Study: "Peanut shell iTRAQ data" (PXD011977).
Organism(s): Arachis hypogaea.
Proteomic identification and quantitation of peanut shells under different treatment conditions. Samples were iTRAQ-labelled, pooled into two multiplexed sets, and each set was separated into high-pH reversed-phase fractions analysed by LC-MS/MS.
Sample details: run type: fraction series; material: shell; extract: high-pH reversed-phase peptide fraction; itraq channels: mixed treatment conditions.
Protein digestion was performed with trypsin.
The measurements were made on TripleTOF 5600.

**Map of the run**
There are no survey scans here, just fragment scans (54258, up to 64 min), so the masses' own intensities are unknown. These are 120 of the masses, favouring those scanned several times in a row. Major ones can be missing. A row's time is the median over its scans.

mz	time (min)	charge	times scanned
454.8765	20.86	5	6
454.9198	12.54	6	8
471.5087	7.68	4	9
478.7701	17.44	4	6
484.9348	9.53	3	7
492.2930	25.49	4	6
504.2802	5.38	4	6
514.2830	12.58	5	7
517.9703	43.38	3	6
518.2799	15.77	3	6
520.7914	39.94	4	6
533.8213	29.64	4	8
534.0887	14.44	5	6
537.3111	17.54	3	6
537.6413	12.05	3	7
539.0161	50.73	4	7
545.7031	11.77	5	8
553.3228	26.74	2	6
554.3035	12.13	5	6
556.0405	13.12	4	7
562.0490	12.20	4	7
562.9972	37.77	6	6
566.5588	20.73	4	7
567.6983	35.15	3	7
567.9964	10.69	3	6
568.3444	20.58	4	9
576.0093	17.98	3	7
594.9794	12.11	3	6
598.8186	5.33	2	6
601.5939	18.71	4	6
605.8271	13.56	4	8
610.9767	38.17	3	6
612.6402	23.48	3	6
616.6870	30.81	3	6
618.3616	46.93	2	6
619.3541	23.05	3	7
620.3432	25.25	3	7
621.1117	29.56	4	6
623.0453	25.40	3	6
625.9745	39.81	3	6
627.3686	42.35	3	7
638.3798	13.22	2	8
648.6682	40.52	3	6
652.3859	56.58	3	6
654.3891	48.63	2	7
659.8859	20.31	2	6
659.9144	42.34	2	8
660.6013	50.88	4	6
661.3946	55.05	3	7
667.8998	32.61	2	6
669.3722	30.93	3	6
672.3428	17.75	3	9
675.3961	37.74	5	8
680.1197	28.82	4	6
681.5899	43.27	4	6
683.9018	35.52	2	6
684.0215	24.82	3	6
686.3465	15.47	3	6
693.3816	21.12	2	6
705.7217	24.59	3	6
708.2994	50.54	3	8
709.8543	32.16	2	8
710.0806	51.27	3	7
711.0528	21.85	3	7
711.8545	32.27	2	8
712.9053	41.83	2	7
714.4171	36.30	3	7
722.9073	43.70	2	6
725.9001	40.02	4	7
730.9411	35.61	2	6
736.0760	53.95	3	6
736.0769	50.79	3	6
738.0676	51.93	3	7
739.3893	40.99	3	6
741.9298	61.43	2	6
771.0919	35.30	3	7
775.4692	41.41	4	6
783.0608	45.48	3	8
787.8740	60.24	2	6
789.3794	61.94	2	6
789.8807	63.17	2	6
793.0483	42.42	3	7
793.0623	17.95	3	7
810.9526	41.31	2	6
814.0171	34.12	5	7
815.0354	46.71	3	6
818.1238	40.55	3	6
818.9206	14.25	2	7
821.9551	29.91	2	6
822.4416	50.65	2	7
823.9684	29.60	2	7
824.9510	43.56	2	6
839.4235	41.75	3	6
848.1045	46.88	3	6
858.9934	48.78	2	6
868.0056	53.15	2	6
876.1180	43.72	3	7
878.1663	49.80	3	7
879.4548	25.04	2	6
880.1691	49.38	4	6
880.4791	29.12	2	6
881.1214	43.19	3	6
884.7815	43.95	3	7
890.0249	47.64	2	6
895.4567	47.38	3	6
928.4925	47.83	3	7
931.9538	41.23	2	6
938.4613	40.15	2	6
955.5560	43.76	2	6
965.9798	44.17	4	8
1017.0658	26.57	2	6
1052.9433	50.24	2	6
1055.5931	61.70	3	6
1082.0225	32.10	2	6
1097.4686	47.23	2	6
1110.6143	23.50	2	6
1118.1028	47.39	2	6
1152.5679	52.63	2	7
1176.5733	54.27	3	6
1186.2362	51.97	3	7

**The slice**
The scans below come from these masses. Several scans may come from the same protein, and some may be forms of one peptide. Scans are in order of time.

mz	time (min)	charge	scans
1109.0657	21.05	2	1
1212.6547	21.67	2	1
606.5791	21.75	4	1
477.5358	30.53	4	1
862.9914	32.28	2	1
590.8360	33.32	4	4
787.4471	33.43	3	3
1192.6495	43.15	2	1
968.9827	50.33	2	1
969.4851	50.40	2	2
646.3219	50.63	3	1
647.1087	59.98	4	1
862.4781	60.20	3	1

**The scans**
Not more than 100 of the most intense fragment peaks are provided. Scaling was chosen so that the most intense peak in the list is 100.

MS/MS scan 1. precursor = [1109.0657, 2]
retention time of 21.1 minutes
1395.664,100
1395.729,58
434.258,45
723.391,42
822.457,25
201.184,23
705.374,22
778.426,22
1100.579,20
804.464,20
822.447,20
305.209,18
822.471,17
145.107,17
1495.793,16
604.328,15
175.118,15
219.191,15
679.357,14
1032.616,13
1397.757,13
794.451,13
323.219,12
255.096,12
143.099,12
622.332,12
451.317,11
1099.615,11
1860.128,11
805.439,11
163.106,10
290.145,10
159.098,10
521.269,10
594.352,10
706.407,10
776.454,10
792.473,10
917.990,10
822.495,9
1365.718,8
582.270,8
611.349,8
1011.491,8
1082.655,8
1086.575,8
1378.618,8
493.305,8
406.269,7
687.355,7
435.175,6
Peaks accounted for: 175.12 [y1]; 290.15 [y2]; 1011.49 [y9]; 1395.66 [y13]; 434.26 [b1]; 622.33 [b3]; 723.39 [b4]; 822.45 [b5]; 604.33 [b3-H2O]; 705.37 [b4-H2O]; 794.45 [a5]; 305.21 [cleaved tag]
Possible identities: {"(itraq8)-ESTTVPLSSVTASAYEDR": 0.85, "other": 0.15}
Protein: Kinesin-like protein (Ahy_A07g037341, A0A445CIG0)

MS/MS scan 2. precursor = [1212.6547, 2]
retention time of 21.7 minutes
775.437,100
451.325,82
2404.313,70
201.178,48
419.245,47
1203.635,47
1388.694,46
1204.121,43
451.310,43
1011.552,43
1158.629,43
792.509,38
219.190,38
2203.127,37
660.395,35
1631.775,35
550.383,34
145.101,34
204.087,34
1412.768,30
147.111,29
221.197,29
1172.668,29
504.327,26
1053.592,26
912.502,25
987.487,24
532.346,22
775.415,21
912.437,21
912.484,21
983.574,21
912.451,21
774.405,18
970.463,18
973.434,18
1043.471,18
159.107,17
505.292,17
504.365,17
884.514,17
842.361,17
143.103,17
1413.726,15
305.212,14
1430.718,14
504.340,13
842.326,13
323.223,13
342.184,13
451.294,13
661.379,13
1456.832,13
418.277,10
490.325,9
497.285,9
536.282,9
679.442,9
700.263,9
Peaks accounted for: 451.33 [y1]; 550.38 [y2]; 679.44 [y3]; 792.51 [y4]; 1412.77 [y9]; 532.35 [b2]; 660.40 [b4]; 775.42 [b5]; 912.48 [b6]; 1011.55 [b7]; 1158.63 [b8]; 1388.69 [b10]; 1631.78 [b12]; 504.34 [a2]; 1203.64 [p-NH3²⁺]; 305.21 [cleaved tag]
Possible identities: {"(itraq8)-NLGADHVFTENELEVK(itraq8) as its M+1 isotope": 0.98}
Protein: Enoyl-[acyl-carrier-protein] reductase, mitochondrial (Ahy_A08g039246, A0A445BVQ2)

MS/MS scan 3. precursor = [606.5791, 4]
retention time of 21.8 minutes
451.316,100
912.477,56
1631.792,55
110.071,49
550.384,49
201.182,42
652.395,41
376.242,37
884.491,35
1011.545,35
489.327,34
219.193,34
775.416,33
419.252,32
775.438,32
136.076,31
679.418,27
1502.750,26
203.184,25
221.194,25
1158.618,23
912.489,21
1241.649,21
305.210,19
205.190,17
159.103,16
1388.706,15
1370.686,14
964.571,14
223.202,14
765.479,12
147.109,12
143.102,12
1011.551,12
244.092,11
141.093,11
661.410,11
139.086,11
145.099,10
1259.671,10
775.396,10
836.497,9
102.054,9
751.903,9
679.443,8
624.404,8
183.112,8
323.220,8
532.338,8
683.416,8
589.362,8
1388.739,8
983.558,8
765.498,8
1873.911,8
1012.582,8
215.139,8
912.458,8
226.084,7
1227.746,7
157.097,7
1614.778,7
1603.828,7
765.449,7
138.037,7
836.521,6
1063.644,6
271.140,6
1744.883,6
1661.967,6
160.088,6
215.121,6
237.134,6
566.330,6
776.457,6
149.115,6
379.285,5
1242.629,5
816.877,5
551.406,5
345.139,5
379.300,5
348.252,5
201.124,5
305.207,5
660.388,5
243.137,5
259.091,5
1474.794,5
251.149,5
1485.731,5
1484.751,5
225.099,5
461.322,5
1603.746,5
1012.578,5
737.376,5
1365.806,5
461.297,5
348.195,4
Peaks accounted for: 451.32 [y1]; 550.38 [y2]; 679.42 [y3]; 419.25 [b1]; 532.34 [b2]; 589.36 [b3]; 660.39 [b4]; 775.42 [b5]; 912.49 [b6]; 1011.55 [b7]; 1158.62 [b8]; 1259.67 [b9]; 1388.71 [b10]; 1502.75 [b11]; 1631.79 [b12]; 1744.88 [b13]; 1873.91 [b14]; 661.41 [y3-H2O]; 1241.65 [b9-H2O]; 1242.63 [b9-NH3]; 1370.69 [b10-H2O]; 1484.75 [b11-H2O]; 1485.73 [b11-NH3]; 1614.78 [b12-NH3]; 884.49 [a6]; 983.56 [a7]; 244.09 [internal-GAD]; 345.14 [internal-TEN]; 102.05 [imm. E]; 110.07 [imm. H]; 305.21 [cleaved tag]
Possible identities: {"(itraq8)-NLGADHVFTENELEVK(itraq8)": 0.99}
Protein: Enoyl-[acyl-carrier-protein] reductase, mitochondrial (Ahy_A08g039246, A0A445BVQ2)

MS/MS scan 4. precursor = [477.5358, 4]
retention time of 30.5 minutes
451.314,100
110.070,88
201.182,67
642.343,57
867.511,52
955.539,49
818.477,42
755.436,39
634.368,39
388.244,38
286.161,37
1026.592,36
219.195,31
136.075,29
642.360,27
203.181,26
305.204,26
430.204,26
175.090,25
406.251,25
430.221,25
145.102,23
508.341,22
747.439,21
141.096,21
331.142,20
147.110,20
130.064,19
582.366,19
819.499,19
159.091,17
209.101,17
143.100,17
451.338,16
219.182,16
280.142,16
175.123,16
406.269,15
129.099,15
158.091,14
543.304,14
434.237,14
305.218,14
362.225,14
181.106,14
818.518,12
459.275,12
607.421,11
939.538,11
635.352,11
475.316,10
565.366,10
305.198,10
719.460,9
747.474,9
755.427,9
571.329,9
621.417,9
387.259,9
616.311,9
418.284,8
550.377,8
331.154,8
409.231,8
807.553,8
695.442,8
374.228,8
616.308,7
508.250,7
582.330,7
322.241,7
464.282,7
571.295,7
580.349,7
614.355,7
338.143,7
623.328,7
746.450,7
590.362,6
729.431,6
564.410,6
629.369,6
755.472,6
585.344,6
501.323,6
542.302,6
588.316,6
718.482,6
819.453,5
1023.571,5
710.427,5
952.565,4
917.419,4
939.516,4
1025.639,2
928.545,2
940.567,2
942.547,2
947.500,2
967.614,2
Peaks accounted for: 451.31 [y1]; 582.37 [y2]; 695.44 [y3]; 952.57 [y5]; 634.37 [b3]; 818.48 [b5]; 955.54 [b6]; 1026.59 [b7]; 729.43 [b4-H2O]; 280.14 [internal-AHA]; 110.07 [imm. H]; 159.09 [imm. W]
Possible identities: {"(itraq8)-TIDIAHAWIMK(itraq8)": 0.90}
Protein: Aminomethyltransferase folate-binding domain-containing protein (Ahy_B03g062352, A0A444ZTY7)

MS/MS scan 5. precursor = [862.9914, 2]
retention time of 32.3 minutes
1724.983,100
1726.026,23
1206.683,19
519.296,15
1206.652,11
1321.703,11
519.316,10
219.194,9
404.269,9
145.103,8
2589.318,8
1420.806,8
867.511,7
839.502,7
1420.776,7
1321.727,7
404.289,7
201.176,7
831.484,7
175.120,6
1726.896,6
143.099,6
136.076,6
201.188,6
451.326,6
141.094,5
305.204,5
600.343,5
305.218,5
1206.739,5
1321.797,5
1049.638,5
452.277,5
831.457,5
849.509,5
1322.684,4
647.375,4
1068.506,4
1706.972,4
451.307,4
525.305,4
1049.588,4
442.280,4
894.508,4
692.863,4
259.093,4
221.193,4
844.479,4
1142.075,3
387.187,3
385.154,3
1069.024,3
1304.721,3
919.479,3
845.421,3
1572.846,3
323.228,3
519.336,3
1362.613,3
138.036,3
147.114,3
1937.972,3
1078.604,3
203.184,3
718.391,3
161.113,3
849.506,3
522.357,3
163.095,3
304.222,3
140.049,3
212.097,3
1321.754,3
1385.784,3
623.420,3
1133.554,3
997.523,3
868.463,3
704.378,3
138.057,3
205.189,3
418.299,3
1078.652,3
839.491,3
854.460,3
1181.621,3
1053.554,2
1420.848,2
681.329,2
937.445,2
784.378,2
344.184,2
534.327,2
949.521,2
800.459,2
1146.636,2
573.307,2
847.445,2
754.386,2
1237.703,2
Peaks accounted for: 175.12 [y1]; 894.51 [y8]; 1078.60 [y10]; 1206.68 [y11]; 1321.70 [y12]; 404.29 [b1]; 519.32 [b2]; 647.38 [b3]; 718.39 [b4]; 831.48 [b5]; 1321.75 [b9]; 600.34 [y6-H2O]; 1304.72 [b9-NH3]; 1724.98 [p]; 136.08 [imm. Y]
Possible identities: {"(itraq8)-VN(deam)QAIYLLTTGAR": 0.99}
Protein: Small ribosomal subunit protein uS7 domain-containing protein (Ahy_A02g004975, A0A445E5B5)

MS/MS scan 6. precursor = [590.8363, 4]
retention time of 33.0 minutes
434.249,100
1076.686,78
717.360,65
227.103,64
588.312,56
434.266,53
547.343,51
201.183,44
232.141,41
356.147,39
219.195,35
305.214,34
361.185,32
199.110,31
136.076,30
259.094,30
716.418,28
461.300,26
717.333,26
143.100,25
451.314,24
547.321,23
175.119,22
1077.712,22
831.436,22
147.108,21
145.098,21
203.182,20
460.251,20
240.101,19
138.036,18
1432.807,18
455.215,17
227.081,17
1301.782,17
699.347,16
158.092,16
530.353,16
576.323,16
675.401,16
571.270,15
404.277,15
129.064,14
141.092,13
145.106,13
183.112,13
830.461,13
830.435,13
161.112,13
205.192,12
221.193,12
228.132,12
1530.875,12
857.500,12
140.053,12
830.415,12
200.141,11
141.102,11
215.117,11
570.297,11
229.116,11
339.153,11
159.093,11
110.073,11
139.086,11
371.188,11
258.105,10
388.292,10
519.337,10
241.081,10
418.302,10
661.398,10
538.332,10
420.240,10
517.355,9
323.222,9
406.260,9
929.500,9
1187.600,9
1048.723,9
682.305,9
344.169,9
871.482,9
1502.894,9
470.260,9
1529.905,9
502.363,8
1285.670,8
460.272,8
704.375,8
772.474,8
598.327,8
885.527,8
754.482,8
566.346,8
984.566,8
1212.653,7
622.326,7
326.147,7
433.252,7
Peaks accounted for: 175.12 [y1]; 232.14 [y2]; 361.19 [y3]; 460.25 [y4]; 588.31 [y5]; 717.36 [y6]; 830.44 [y7]; 929.50 [y8]; 1187.60 [y10]; 434.25 [b1]; 547.34 [b2]; 1076.69 [b4]; 716.42 [b7²⁺]; 1530.88 [b8]; 158.09 [y1-NH3]; 215.12 [y2-NH3]; 570.30 [y5-H2O]; 699.35 [y6-H2O]; 406.26 [a1]; 519.34 [a2]; 1502.89 [a8]; 356.15 [internal-PEE]; 455.22 [internal-PEEV]; 470.26 [internal-VIEQ]; 984.57 [internal-PK(itraq8)PEEV]; 305.21 [cleaved tag]
Possible identities: {"(itraq8)-ELPK(itraq8)PEEVIEQVEGR": 0.99}
Protein: La protein (Ahy_B10g104983, A0A444X700)

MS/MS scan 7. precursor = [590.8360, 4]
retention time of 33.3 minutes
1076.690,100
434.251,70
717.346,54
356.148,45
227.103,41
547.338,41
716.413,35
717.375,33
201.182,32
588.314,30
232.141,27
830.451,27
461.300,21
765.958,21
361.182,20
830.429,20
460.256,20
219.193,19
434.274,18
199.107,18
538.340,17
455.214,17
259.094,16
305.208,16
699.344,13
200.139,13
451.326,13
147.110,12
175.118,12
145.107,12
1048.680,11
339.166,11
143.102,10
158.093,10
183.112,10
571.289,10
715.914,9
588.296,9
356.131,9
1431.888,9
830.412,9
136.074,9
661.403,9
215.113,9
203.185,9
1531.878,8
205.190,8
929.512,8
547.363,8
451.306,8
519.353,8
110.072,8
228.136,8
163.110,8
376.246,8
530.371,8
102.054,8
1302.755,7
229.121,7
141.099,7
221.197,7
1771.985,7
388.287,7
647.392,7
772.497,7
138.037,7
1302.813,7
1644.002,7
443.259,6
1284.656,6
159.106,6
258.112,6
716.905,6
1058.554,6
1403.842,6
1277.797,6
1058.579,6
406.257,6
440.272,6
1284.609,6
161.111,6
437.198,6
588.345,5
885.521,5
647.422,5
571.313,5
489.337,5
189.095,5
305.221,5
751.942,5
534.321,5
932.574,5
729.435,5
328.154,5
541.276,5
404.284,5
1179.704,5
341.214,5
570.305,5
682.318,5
Same precursor as scan 6 and at about the same time. Recurring here: scan 6's y1, y2, y3, y4, y5, y6, y7 and y8.
Peaks accounted for: 175.12 [y1]; 232.14 [y2]; 361.18 [y3]; 460.26 [y4]; 588.31 [y5]; 717.35 [y6]; 830.43 [y7]; 929.51 [y8]; 1058.55 [y9]; 1284.66 [y11]; 434.25 [b1]; 547.34 [b2]; 1076.69 [b4]; 1302.81 [b6]; 716.41 [b7²⁺]; 765.96 [b8²⁺]; 1644.00 [b9]; 158.09 [y1-NH3]; 215.11 [y2-NH3]; 570.31 [y5-H2O]; 571.29 [y5-NH3]; 699.34 [y6-H2O]; 406.26 [a1]; 519.35 [a2]; 199.11 [internal-PE-CO]; 200.14 [internal-QV-CO]; 227.10 [internal-PE]; 228.14 [internal-QV]; 259.09 [internal-EE]; 356.15 [internal-PEE]; 455.21 [internal-PEEV]; 102.05 [imm. E]
Possible identities: {"(itraq8)-ELPK(itraq8)PEEVIEQVEGR": 0.99}
Protein: La protein (Ahy_B10g104983, A0A444X700)

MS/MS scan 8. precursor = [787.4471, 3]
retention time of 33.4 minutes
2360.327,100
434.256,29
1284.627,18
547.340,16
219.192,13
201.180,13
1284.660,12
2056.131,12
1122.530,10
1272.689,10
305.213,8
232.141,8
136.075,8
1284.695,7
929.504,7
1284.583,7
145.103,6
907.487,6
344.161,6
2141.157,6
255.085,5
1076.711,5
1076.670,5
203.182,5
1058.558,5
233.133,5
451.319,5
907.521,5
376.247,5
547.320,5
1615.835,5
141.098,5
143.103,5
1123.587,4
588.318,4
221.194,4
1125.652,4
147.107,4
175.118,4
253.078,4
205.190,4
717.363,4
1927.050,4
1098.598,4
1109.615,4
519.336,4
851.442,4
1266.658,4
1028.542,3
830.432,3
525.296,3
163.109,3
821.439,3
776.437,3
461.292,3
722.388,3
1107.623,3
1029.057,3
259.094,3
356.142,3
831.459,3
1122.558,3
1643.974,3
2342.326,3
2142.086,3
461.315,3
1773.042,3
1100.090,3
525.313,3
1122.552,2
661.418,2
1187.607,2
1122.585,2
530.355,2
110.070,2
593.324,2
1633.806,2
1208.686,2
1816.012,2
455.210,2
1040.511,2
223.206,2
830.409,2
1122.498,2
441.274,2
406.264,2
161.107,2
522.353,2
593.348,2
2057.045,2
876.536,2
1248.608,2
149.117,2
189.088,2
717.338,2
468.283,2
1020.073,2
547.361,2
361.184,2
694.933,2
The same neutral mass as scan 6, in a different charge state and at about the same time. The peaks in common include scan 6's y1, y2, y3, y5, y6, y7, y8 and y10.
Peaks accounted for: 175.12 [y1]; 232.14 [y2]; 361.18 [y3]; 588.32 [y5]; 717.36 [y6]; 830.43 [y7]; 929.50 [y8]; 1058.56 [y9]; 1187.61 [y10]; 1284.63 [y11]; 907.49 [y13²⁺]; 1927.05 [y14]; 434.26 [b1]; 547.34 [b2]; 1076.71 [b4]; 1643.97 [b9]; 1773.04 [b10]; 344.16 [y3-NH3]; 406.26 [a1]; 519.34 [a2]; 2360.33 [p]; 305.21 [cleaved tag]
Possible identities: {"(itraq8)-ELPK(itraq8)PEEVIEQVEGR": 0.99}
Protein: La protein (Ahy_B10g104983, A0A444X700)

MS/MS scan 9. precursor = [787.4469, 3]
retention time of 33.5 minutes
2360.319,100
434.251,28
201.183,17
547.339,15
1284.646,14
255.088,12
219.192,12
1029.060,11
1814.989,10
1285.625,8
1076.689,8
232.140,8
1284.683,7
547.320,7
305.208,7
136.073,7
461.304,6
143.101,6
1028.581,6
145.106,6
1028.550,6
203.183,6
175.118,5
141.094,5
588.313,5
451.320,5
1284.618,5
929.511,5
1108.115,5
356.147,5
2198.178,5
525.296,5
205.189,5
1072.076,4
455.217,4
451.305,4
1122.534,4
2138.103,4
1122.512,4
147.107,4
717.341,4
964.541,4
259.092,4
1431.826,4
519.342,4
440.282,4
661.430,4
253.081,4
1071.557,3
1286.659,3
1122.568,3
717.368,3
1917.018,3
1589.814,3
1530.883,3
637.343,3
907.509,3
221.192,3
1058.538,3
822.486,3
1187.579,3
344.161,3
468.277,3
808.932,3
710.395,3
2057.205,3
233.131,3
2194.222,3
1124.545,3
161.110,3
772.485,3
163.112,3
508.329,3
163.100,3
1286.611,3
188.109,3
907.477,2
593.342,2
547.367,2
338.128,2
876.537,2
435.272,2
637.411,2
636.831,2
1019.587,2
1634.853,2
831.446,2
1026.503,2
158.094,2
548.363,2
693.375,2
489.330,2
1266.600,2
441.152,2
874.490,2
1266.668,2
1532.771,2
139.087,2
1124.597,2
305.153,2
The same precursor as scan 8 and at about the same time. Shared peaks include scan 8's b2, b4, y1, y2, y5, y8, y9 and y11.
Peaks accounted for: 175.12 [y1]; 232.14 [y2]; 588.31 [y5]; 717.34 [y6]; 929.51 [y8]; 1058.54 [y9]; 1187.58 [y10]; 1284.65 [y11]; 907.51 [y13²⁺]; 434.25 [b1]; 547.34 [b2]; 1076.69 [b4]; 1431.83 [b7]; 1530.88 [b8]; 822.49 [b9²⁺]; 158.09 [y1-NH3]; 344.16 [y3-NH3]; 519.34 [a2]; 2360.32 [p]; 356.15 [internal-PEE]
Possible identities: {"(itraq8)-ELPK(itraq8)PEEVIEQVEGR": 0.99}
Protein: La protein (Ahy_B10g104983, A0A444X700)

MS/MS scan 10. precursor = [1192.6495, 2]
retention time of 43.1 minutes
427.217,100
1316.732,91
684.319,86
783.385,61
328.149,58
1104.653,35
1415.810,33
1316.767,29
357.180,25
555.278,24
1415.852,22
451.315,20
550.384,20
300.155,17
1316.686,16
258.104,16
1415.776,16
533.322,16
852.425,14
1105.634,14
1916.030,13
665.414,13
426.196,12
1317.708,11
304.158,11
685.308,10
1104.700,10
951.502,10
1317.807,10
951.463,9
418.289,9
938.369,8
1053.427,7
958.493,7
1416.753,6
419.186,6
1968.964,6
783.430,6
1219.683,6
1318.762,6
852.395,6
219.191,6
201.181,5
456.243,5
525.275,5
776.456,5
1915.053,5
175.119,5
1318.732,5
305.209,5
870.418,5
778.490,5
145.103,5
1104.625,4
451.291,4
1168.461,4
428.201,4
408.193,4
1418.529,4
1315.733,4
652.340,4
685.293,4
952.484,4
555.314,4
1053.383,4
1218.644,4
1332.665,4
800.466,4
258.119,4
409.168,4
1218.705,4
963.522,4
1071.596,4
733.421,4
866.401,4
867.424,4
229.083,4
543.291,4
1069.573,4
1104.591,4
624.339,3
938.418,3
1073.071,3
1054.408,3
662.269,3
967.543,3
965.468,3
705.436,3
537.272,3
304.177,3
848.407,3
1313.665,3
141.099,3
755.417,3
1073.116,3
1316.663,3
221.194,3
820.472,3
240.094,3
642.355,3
Peaks accounted for: 451.32 [y1]; 550.38 [y2]; 665.41 [y3]; 778.49 [y4]; 1104.65 [y7]; 1219.68 [y8]; 1316.73 [y9]; 1415.81 [y10]; 229.08 [b2]; 328.15 [b3]; 427.22 [b4]; 555.28 [b5]; 684.32 [b6]; 783.39 [b7]; 870.42 [b8]; 537.27 [b5-H2O]; 852.40 [b8-H2O]; 951.46 [b9-H2O]; 300.16 [a3]; 456.24 [internal-VVQE]; 305.21 [cleaved tag]
Possible identities: {"(ac)-ADVVQEVSVVPDPTQIDVK(itraq8)": 0.99}
Protein: Small ribosomal subunit protein uS7 domain-containing protein (Ahy_A02g004975, A0A445E5B5)

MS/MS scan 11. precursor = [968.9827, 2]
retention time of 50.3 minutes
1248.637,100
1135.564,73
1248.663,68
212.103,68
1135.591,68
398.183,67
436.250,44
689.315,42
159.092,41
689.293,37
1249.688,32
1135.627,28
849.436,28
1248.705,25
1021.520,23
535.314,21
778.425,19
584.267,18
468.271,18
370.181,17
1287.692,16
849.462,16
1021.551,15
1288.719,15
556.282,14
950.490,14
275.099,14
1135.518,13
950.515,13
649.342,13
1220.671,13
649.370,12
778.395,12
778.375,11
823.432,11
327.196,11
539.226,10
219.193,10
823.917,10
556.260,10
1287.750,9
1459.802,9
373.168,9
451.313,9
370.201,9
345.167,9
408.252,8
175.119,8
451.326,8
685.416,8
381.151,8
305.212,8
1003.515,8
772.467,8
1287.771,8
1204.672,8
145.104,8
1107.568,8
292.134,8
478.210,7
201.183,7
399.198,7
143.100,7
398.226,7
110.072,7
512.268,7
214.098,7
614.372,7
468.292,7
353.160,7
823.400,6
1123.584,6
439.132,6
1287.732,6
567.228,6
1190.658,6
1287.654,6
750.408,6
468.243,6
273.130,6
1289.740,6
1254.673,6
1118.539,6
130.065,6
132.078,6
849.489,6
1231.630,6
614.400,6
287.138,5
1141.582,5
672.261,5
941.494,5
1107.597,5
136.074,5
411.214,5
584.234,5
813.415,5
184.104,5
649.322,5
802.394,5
Peaks accounted for: 292.13 [y2]; 478.21 [y3]; 689.32 [y5]; 802.39 [y6]; 436.25 [b1]; 535.31 [b2]; 649.37 [b3]; 778.40 [b4]; 849.44 [b5]; 950.49 [b6]; 1021.52 [b7]; 1135.56 [b8]; 1248.66 [b9]; 1003.52 [b7-H2O]; 1118.54 [b8-NH3]; 1231.63 [b9-NH3]; 408.25 [a1]; 750.41 [a4]; 1107.57 [a8]; 398.18 [internal-PNW]; 159.09 [imm. W]; 305.21 [cleaved tag]
Possible identities: {"(itraq8)-MVNEATANIPNWWS": 0.99}
Protein: Hydroxyproline O-arabinosyltransferase-like domain-containing protein (Ahy_B06g085628, A0A444YV49)

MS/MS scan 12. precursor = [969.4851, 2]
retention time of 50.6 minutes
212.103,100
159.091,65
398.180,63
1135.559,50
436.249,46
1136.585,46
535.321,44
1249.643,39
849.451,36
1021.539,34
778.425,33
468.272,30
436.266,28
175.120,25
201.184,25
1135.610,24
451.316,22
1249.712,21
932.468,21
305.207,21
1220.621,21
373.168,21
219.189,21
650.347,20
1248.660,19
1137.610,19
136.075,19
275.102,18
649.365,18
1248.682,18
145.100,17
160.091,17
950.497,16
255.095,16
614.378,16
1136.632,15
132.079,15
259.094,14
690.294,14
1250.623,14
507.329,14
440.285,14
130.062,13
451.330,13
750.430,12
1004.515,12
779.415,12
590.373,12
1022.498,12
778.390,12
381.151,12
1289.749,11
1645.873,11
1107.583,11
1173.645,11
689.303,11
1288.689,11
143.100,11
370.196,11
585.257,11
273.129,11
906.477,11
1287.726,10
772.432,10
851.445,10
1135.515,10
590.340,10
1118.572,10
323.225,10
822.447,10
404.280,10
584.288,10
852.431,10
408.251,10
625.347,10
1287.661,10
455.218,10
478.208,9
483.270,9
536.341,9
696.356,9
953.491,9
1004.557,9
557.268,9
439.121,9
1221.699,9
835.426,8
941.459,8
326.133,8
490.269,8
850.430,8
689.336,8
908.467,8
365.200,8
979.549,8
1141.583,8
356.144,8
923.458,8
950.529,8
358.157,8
Peaks accounted for: 478.21 [y3]; 689.30 [y5]; 436.25 [b1]; 535.32 [b2]; 649.37 [b3]; 849.45 [b5]; 950.50 [b6]; 1021.54 [b7]; 1135.56 [b8]; 1248.66 [b9]; 932.47 [b6-H2O]; 1004.52 [b7-NH3]; 408.25 [a1]; 507.33 [a2]; 1107.58 [a8]; 398.18 [internal-PNW]; 159.09 [imm. W]
Possible identities: {"(itraq8)-MVNEATANIPNWWS as its M+1 isotope": 0.95, "(itraq8)-MVNEATANIPN(deam)WWS": 0.05}
Protein: Hydroxyproline O-arabinosyltransferase-like domain-containing protein (Ahy_B06g085628, A0A444YV49)

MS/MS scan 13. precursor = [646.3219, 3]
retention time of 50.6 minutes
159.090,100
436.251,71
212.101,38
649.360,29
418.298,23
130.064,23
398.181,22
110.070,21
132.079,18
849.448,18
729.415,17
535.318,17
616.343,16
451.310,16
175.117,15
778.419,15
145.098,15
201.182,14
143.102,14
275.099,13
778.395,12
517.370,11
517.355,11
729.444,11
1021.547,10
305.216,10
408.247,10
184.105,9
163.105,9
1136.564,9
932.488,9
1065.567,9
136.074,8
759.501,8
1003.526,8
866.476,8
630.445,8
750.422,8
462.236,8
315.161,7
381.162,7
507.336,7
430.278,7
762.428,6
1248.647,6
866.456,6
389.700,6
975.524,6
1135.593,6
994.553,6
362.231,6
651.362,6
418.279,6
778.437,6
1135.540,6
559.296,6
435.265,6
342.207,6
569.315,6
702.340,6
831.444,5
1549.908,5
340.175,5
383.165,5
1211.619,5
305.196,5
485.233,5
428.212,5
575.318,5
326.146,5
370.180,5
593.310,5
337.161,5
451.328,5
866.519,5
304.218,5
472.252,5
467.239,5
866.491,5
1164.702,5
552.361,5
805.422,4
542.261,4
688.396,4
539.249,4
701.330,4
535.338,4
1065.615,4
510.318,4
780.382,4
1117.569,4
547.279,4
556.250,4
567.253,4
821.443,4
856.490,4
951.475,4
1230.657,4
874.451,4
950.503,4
The same neutral mass as scan 11, in a different charge state and at about the same time. Shared peaks include that scan's b1, b2, b3, b5, b6 and b9.
Peaks accounted for: 436.25 [b1]; 535.32 [b2]; 649.36 [b3]; 778.42 [b4]; 849.45 [b5]; 950.50 [b6]; 1021.55 [b7]; 1135.59 [b8]; 1248.65 [b9]; 831.44 [b5-H2O]; 932.49 [b6-H2O]; 1003.53 [b7-H2O]; 1117.57 [b8-H2O]; 1230.66 [b9-H2O]; 507.34 [a2]; 398.18 [internal-PNW]; 159.09 [imm. W]; 305.22 [cleaved tag]
Possible identities: {"(itraq8)-MVNEATANIPNWWS": 0.99}
Protein: Hydroxyproline O-arabinosyltransferase-like domain-containing protein (Ahy_B06g085628, A0A444YV49)

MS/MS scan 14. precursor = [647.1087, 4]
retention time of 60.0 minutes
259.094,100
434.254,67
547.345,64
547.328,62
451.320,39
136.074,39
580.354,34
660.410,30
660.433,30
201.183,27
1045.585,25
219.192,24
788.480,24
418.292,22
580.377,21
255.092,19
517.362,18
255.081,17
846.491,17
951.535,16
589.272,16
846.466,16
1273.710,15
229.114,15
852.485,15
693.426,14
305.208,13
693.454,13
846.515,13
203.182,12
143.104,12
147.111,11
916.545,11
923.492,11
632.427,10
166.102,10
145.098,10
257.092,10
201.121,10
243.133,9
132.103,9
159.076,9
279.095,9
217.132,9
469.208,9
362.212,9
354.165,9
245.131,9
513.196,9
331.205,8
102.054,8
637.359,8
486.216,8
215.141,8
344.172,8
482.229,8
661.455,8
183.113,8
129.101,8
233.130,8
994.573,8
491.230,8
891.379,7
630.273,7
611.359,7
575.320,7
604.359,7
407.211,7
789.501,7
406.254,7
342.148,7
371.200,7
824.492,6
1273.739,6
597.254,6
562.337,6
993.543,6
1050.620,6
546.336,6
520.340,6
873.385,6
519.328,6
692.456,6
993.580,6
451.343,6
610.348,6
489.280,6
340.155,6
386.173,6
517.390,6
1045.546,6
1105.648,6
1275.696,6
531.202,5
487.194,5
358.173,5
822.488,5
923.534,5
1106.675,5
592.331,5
Peaks accounted for: 451.32 [y1]; 580.35 [y2]; 693.45 [y3]; 822.49 [y4]; 951.54 [y5]; 434.25 [b1]; 547.35 [b2]; 660.43 [b3]; 788.48 [b4]; 916.55 [b5]; 1045.59 [b6]; 1273.71 [b8]; 406.25 [a1]; 632.43 [a3]; 102.05 [imm. E]; 136.07 [imm. Y]
Possible identities: {"(itraq8)-ELIQQELDYVVEELEK(itraq8)": 0.99}
Protein: aspartate kinase (Ahy_B06g084527, A0A444YS48)

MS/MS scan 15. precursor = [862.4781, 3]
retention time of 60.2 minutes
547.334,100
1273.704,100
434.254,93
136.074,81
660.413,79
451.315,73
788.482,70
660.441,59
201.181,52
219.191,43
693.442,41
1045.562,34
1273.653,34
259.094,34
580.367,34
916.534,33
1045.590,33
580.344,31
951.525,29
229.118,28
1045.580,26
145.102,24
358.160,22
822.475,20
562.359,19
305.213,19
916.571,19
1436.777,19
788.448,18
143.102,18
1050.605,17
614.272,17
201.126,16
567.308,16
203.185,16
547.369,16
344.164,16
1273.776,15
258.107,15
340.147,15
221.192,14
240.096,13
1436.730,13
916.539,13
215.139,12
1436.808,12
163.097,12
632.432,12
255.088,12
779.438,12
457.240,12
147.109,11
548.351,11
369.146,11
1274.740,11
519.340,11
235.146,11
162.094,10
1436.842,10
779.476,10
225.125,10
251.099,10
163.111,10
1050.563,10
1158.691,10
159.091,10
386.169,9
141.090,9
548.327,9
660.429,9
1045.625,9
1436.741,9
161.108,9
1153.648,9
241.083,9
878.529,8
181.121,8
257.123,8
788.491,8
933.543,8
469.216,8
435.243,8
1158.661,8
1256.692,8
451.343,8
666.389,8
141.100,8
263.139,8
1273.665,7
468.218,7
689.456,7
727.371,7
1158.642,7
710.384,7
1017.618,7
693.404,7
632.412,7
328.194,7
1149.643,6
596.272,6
Same neutral mass as scan 14, at another charge and at about the same time. Recurring here: that scan's b5, b6, b8, y1, y2, y3, y4 and y5.
Peaks accounted for: 451.32 [y1]; 580.37 [y2]; 693.44 [y3]; 822.48 [y4]; 951.53 [y5]; 1050.61 [y6]; 434.25 [b1]; 547.33 [b2]; 660.43 [b3]; 788.48 [b4]; 916.54 [b5]; 1045.58 [b6]; 1158.66 [b7]; 1273.70 [b8]; 1436.74 [b9]; 562.36 [y2-H2O]; 1256.69 [b8-NH3]; 519.34 [a2]; 632.43 [a3]; 340.15 [internal-ELD-H2O]; 358.16 [internal-ELD]; 136.07 [imm. Y]; 305.21 [cleaved tag]
Possible identities: {"(itraq8)-ELIQQELDYVVEELEK(itraq8)": 0.99}
Protein: aspartate kinase (Ahy_B06g084527, A0A444YS48)

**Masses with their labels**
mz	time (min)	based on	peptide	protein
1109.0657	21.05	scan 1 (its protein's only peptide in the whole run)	(itraq8)-ESTTVPLSSVTASAYEDR	Kinesin-like protein (A0A445CIG0) (rests on one peptide)
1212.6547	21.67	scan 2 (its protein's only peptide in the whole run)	(itraq8)-NLGADHVFTENELEVK(itraq8) as its M+1 isotope	Enoyl-[acyl-carrier-protein] reductase, mitochondrial (A0A445BVQ2) (rests on one peptide)
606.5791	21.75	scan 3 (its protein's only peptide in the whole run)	(itraq8)-NLGADHVFTENELEVK(itraq8)	Enoyl-[acyl-carrier-protein] reductase, mitochondrial (A0A445BVQ2) (rests on one peptide)
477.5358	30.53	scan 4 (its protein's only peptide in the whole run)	(itraq8)-TIDIAHAWIMK(itraq8)	Aminomethyltransferase folate-binding domain-containing protein (A0A444ZTY7) (rests on one peptide)
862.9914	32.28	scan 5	(itraq8)-VN(deam)QAIYLLTTGAR	Small ribosomal subunit protein uS7 domain-containing protein (A0A445E5B5)
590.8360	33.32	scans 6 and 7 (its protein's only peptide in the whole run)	(itraq8)-ELPK(itraq8)PEEVIEQVEGR	La protein (A0A444X700) (rests on one peptide)
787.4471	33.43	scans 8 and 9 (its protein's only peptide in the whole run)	(itraq8)-ELPK(itraq8)PEEVIEQVEGR	La protein (A0A444X700) (rests on one peptide)
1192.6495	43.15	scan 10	(ac)-ADVVQEVSVVPDPTQIDVK(itraq8)	Small ribosomal subunit protein uS7 domain-containing protein (A0A445E5B5)
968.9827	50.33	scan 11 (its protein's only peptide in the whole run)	(itraq8)-MVNEATANIPNWWS	Hydroxyproline O-arabinosyltransferase-like domain-containing protein (A0A444YV49) (rests on one peptide)
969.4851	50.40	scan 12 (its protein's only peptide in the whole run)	(itraq8)-MVNEATANIPNWWS as its M+1 isotope	Hydroxyproline O-arabinosyltransferase-like domain-containing protein (A0A444YV49) (rests on one peptide)
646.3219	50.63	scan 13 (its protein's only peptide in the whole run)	(itraq8)-MVNEATANIPNWWS	Hydroxyproline O-arabinosyltransferase-like domain-containing protein (A0A444YV49) (rests on one peptide)
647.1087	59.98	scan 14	(itraq8)-ELIQQELDYVVEELEK(itraq8)	aspartate kinase (A0A444YS48)
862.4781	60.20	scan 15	(itraq8)-ELIQQELDYVVEELEK(itraq8)	aspartate kinase (A0A444YS48)

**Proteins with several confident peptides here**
- Scans 5 and 10: 2 peptides of Small ribosomal subunit protein uS7 domain-containing protein (Ahy_A02g004975, A0A445E5B5). These scans cover residues 2-20 and 159-171 of its 216 residues.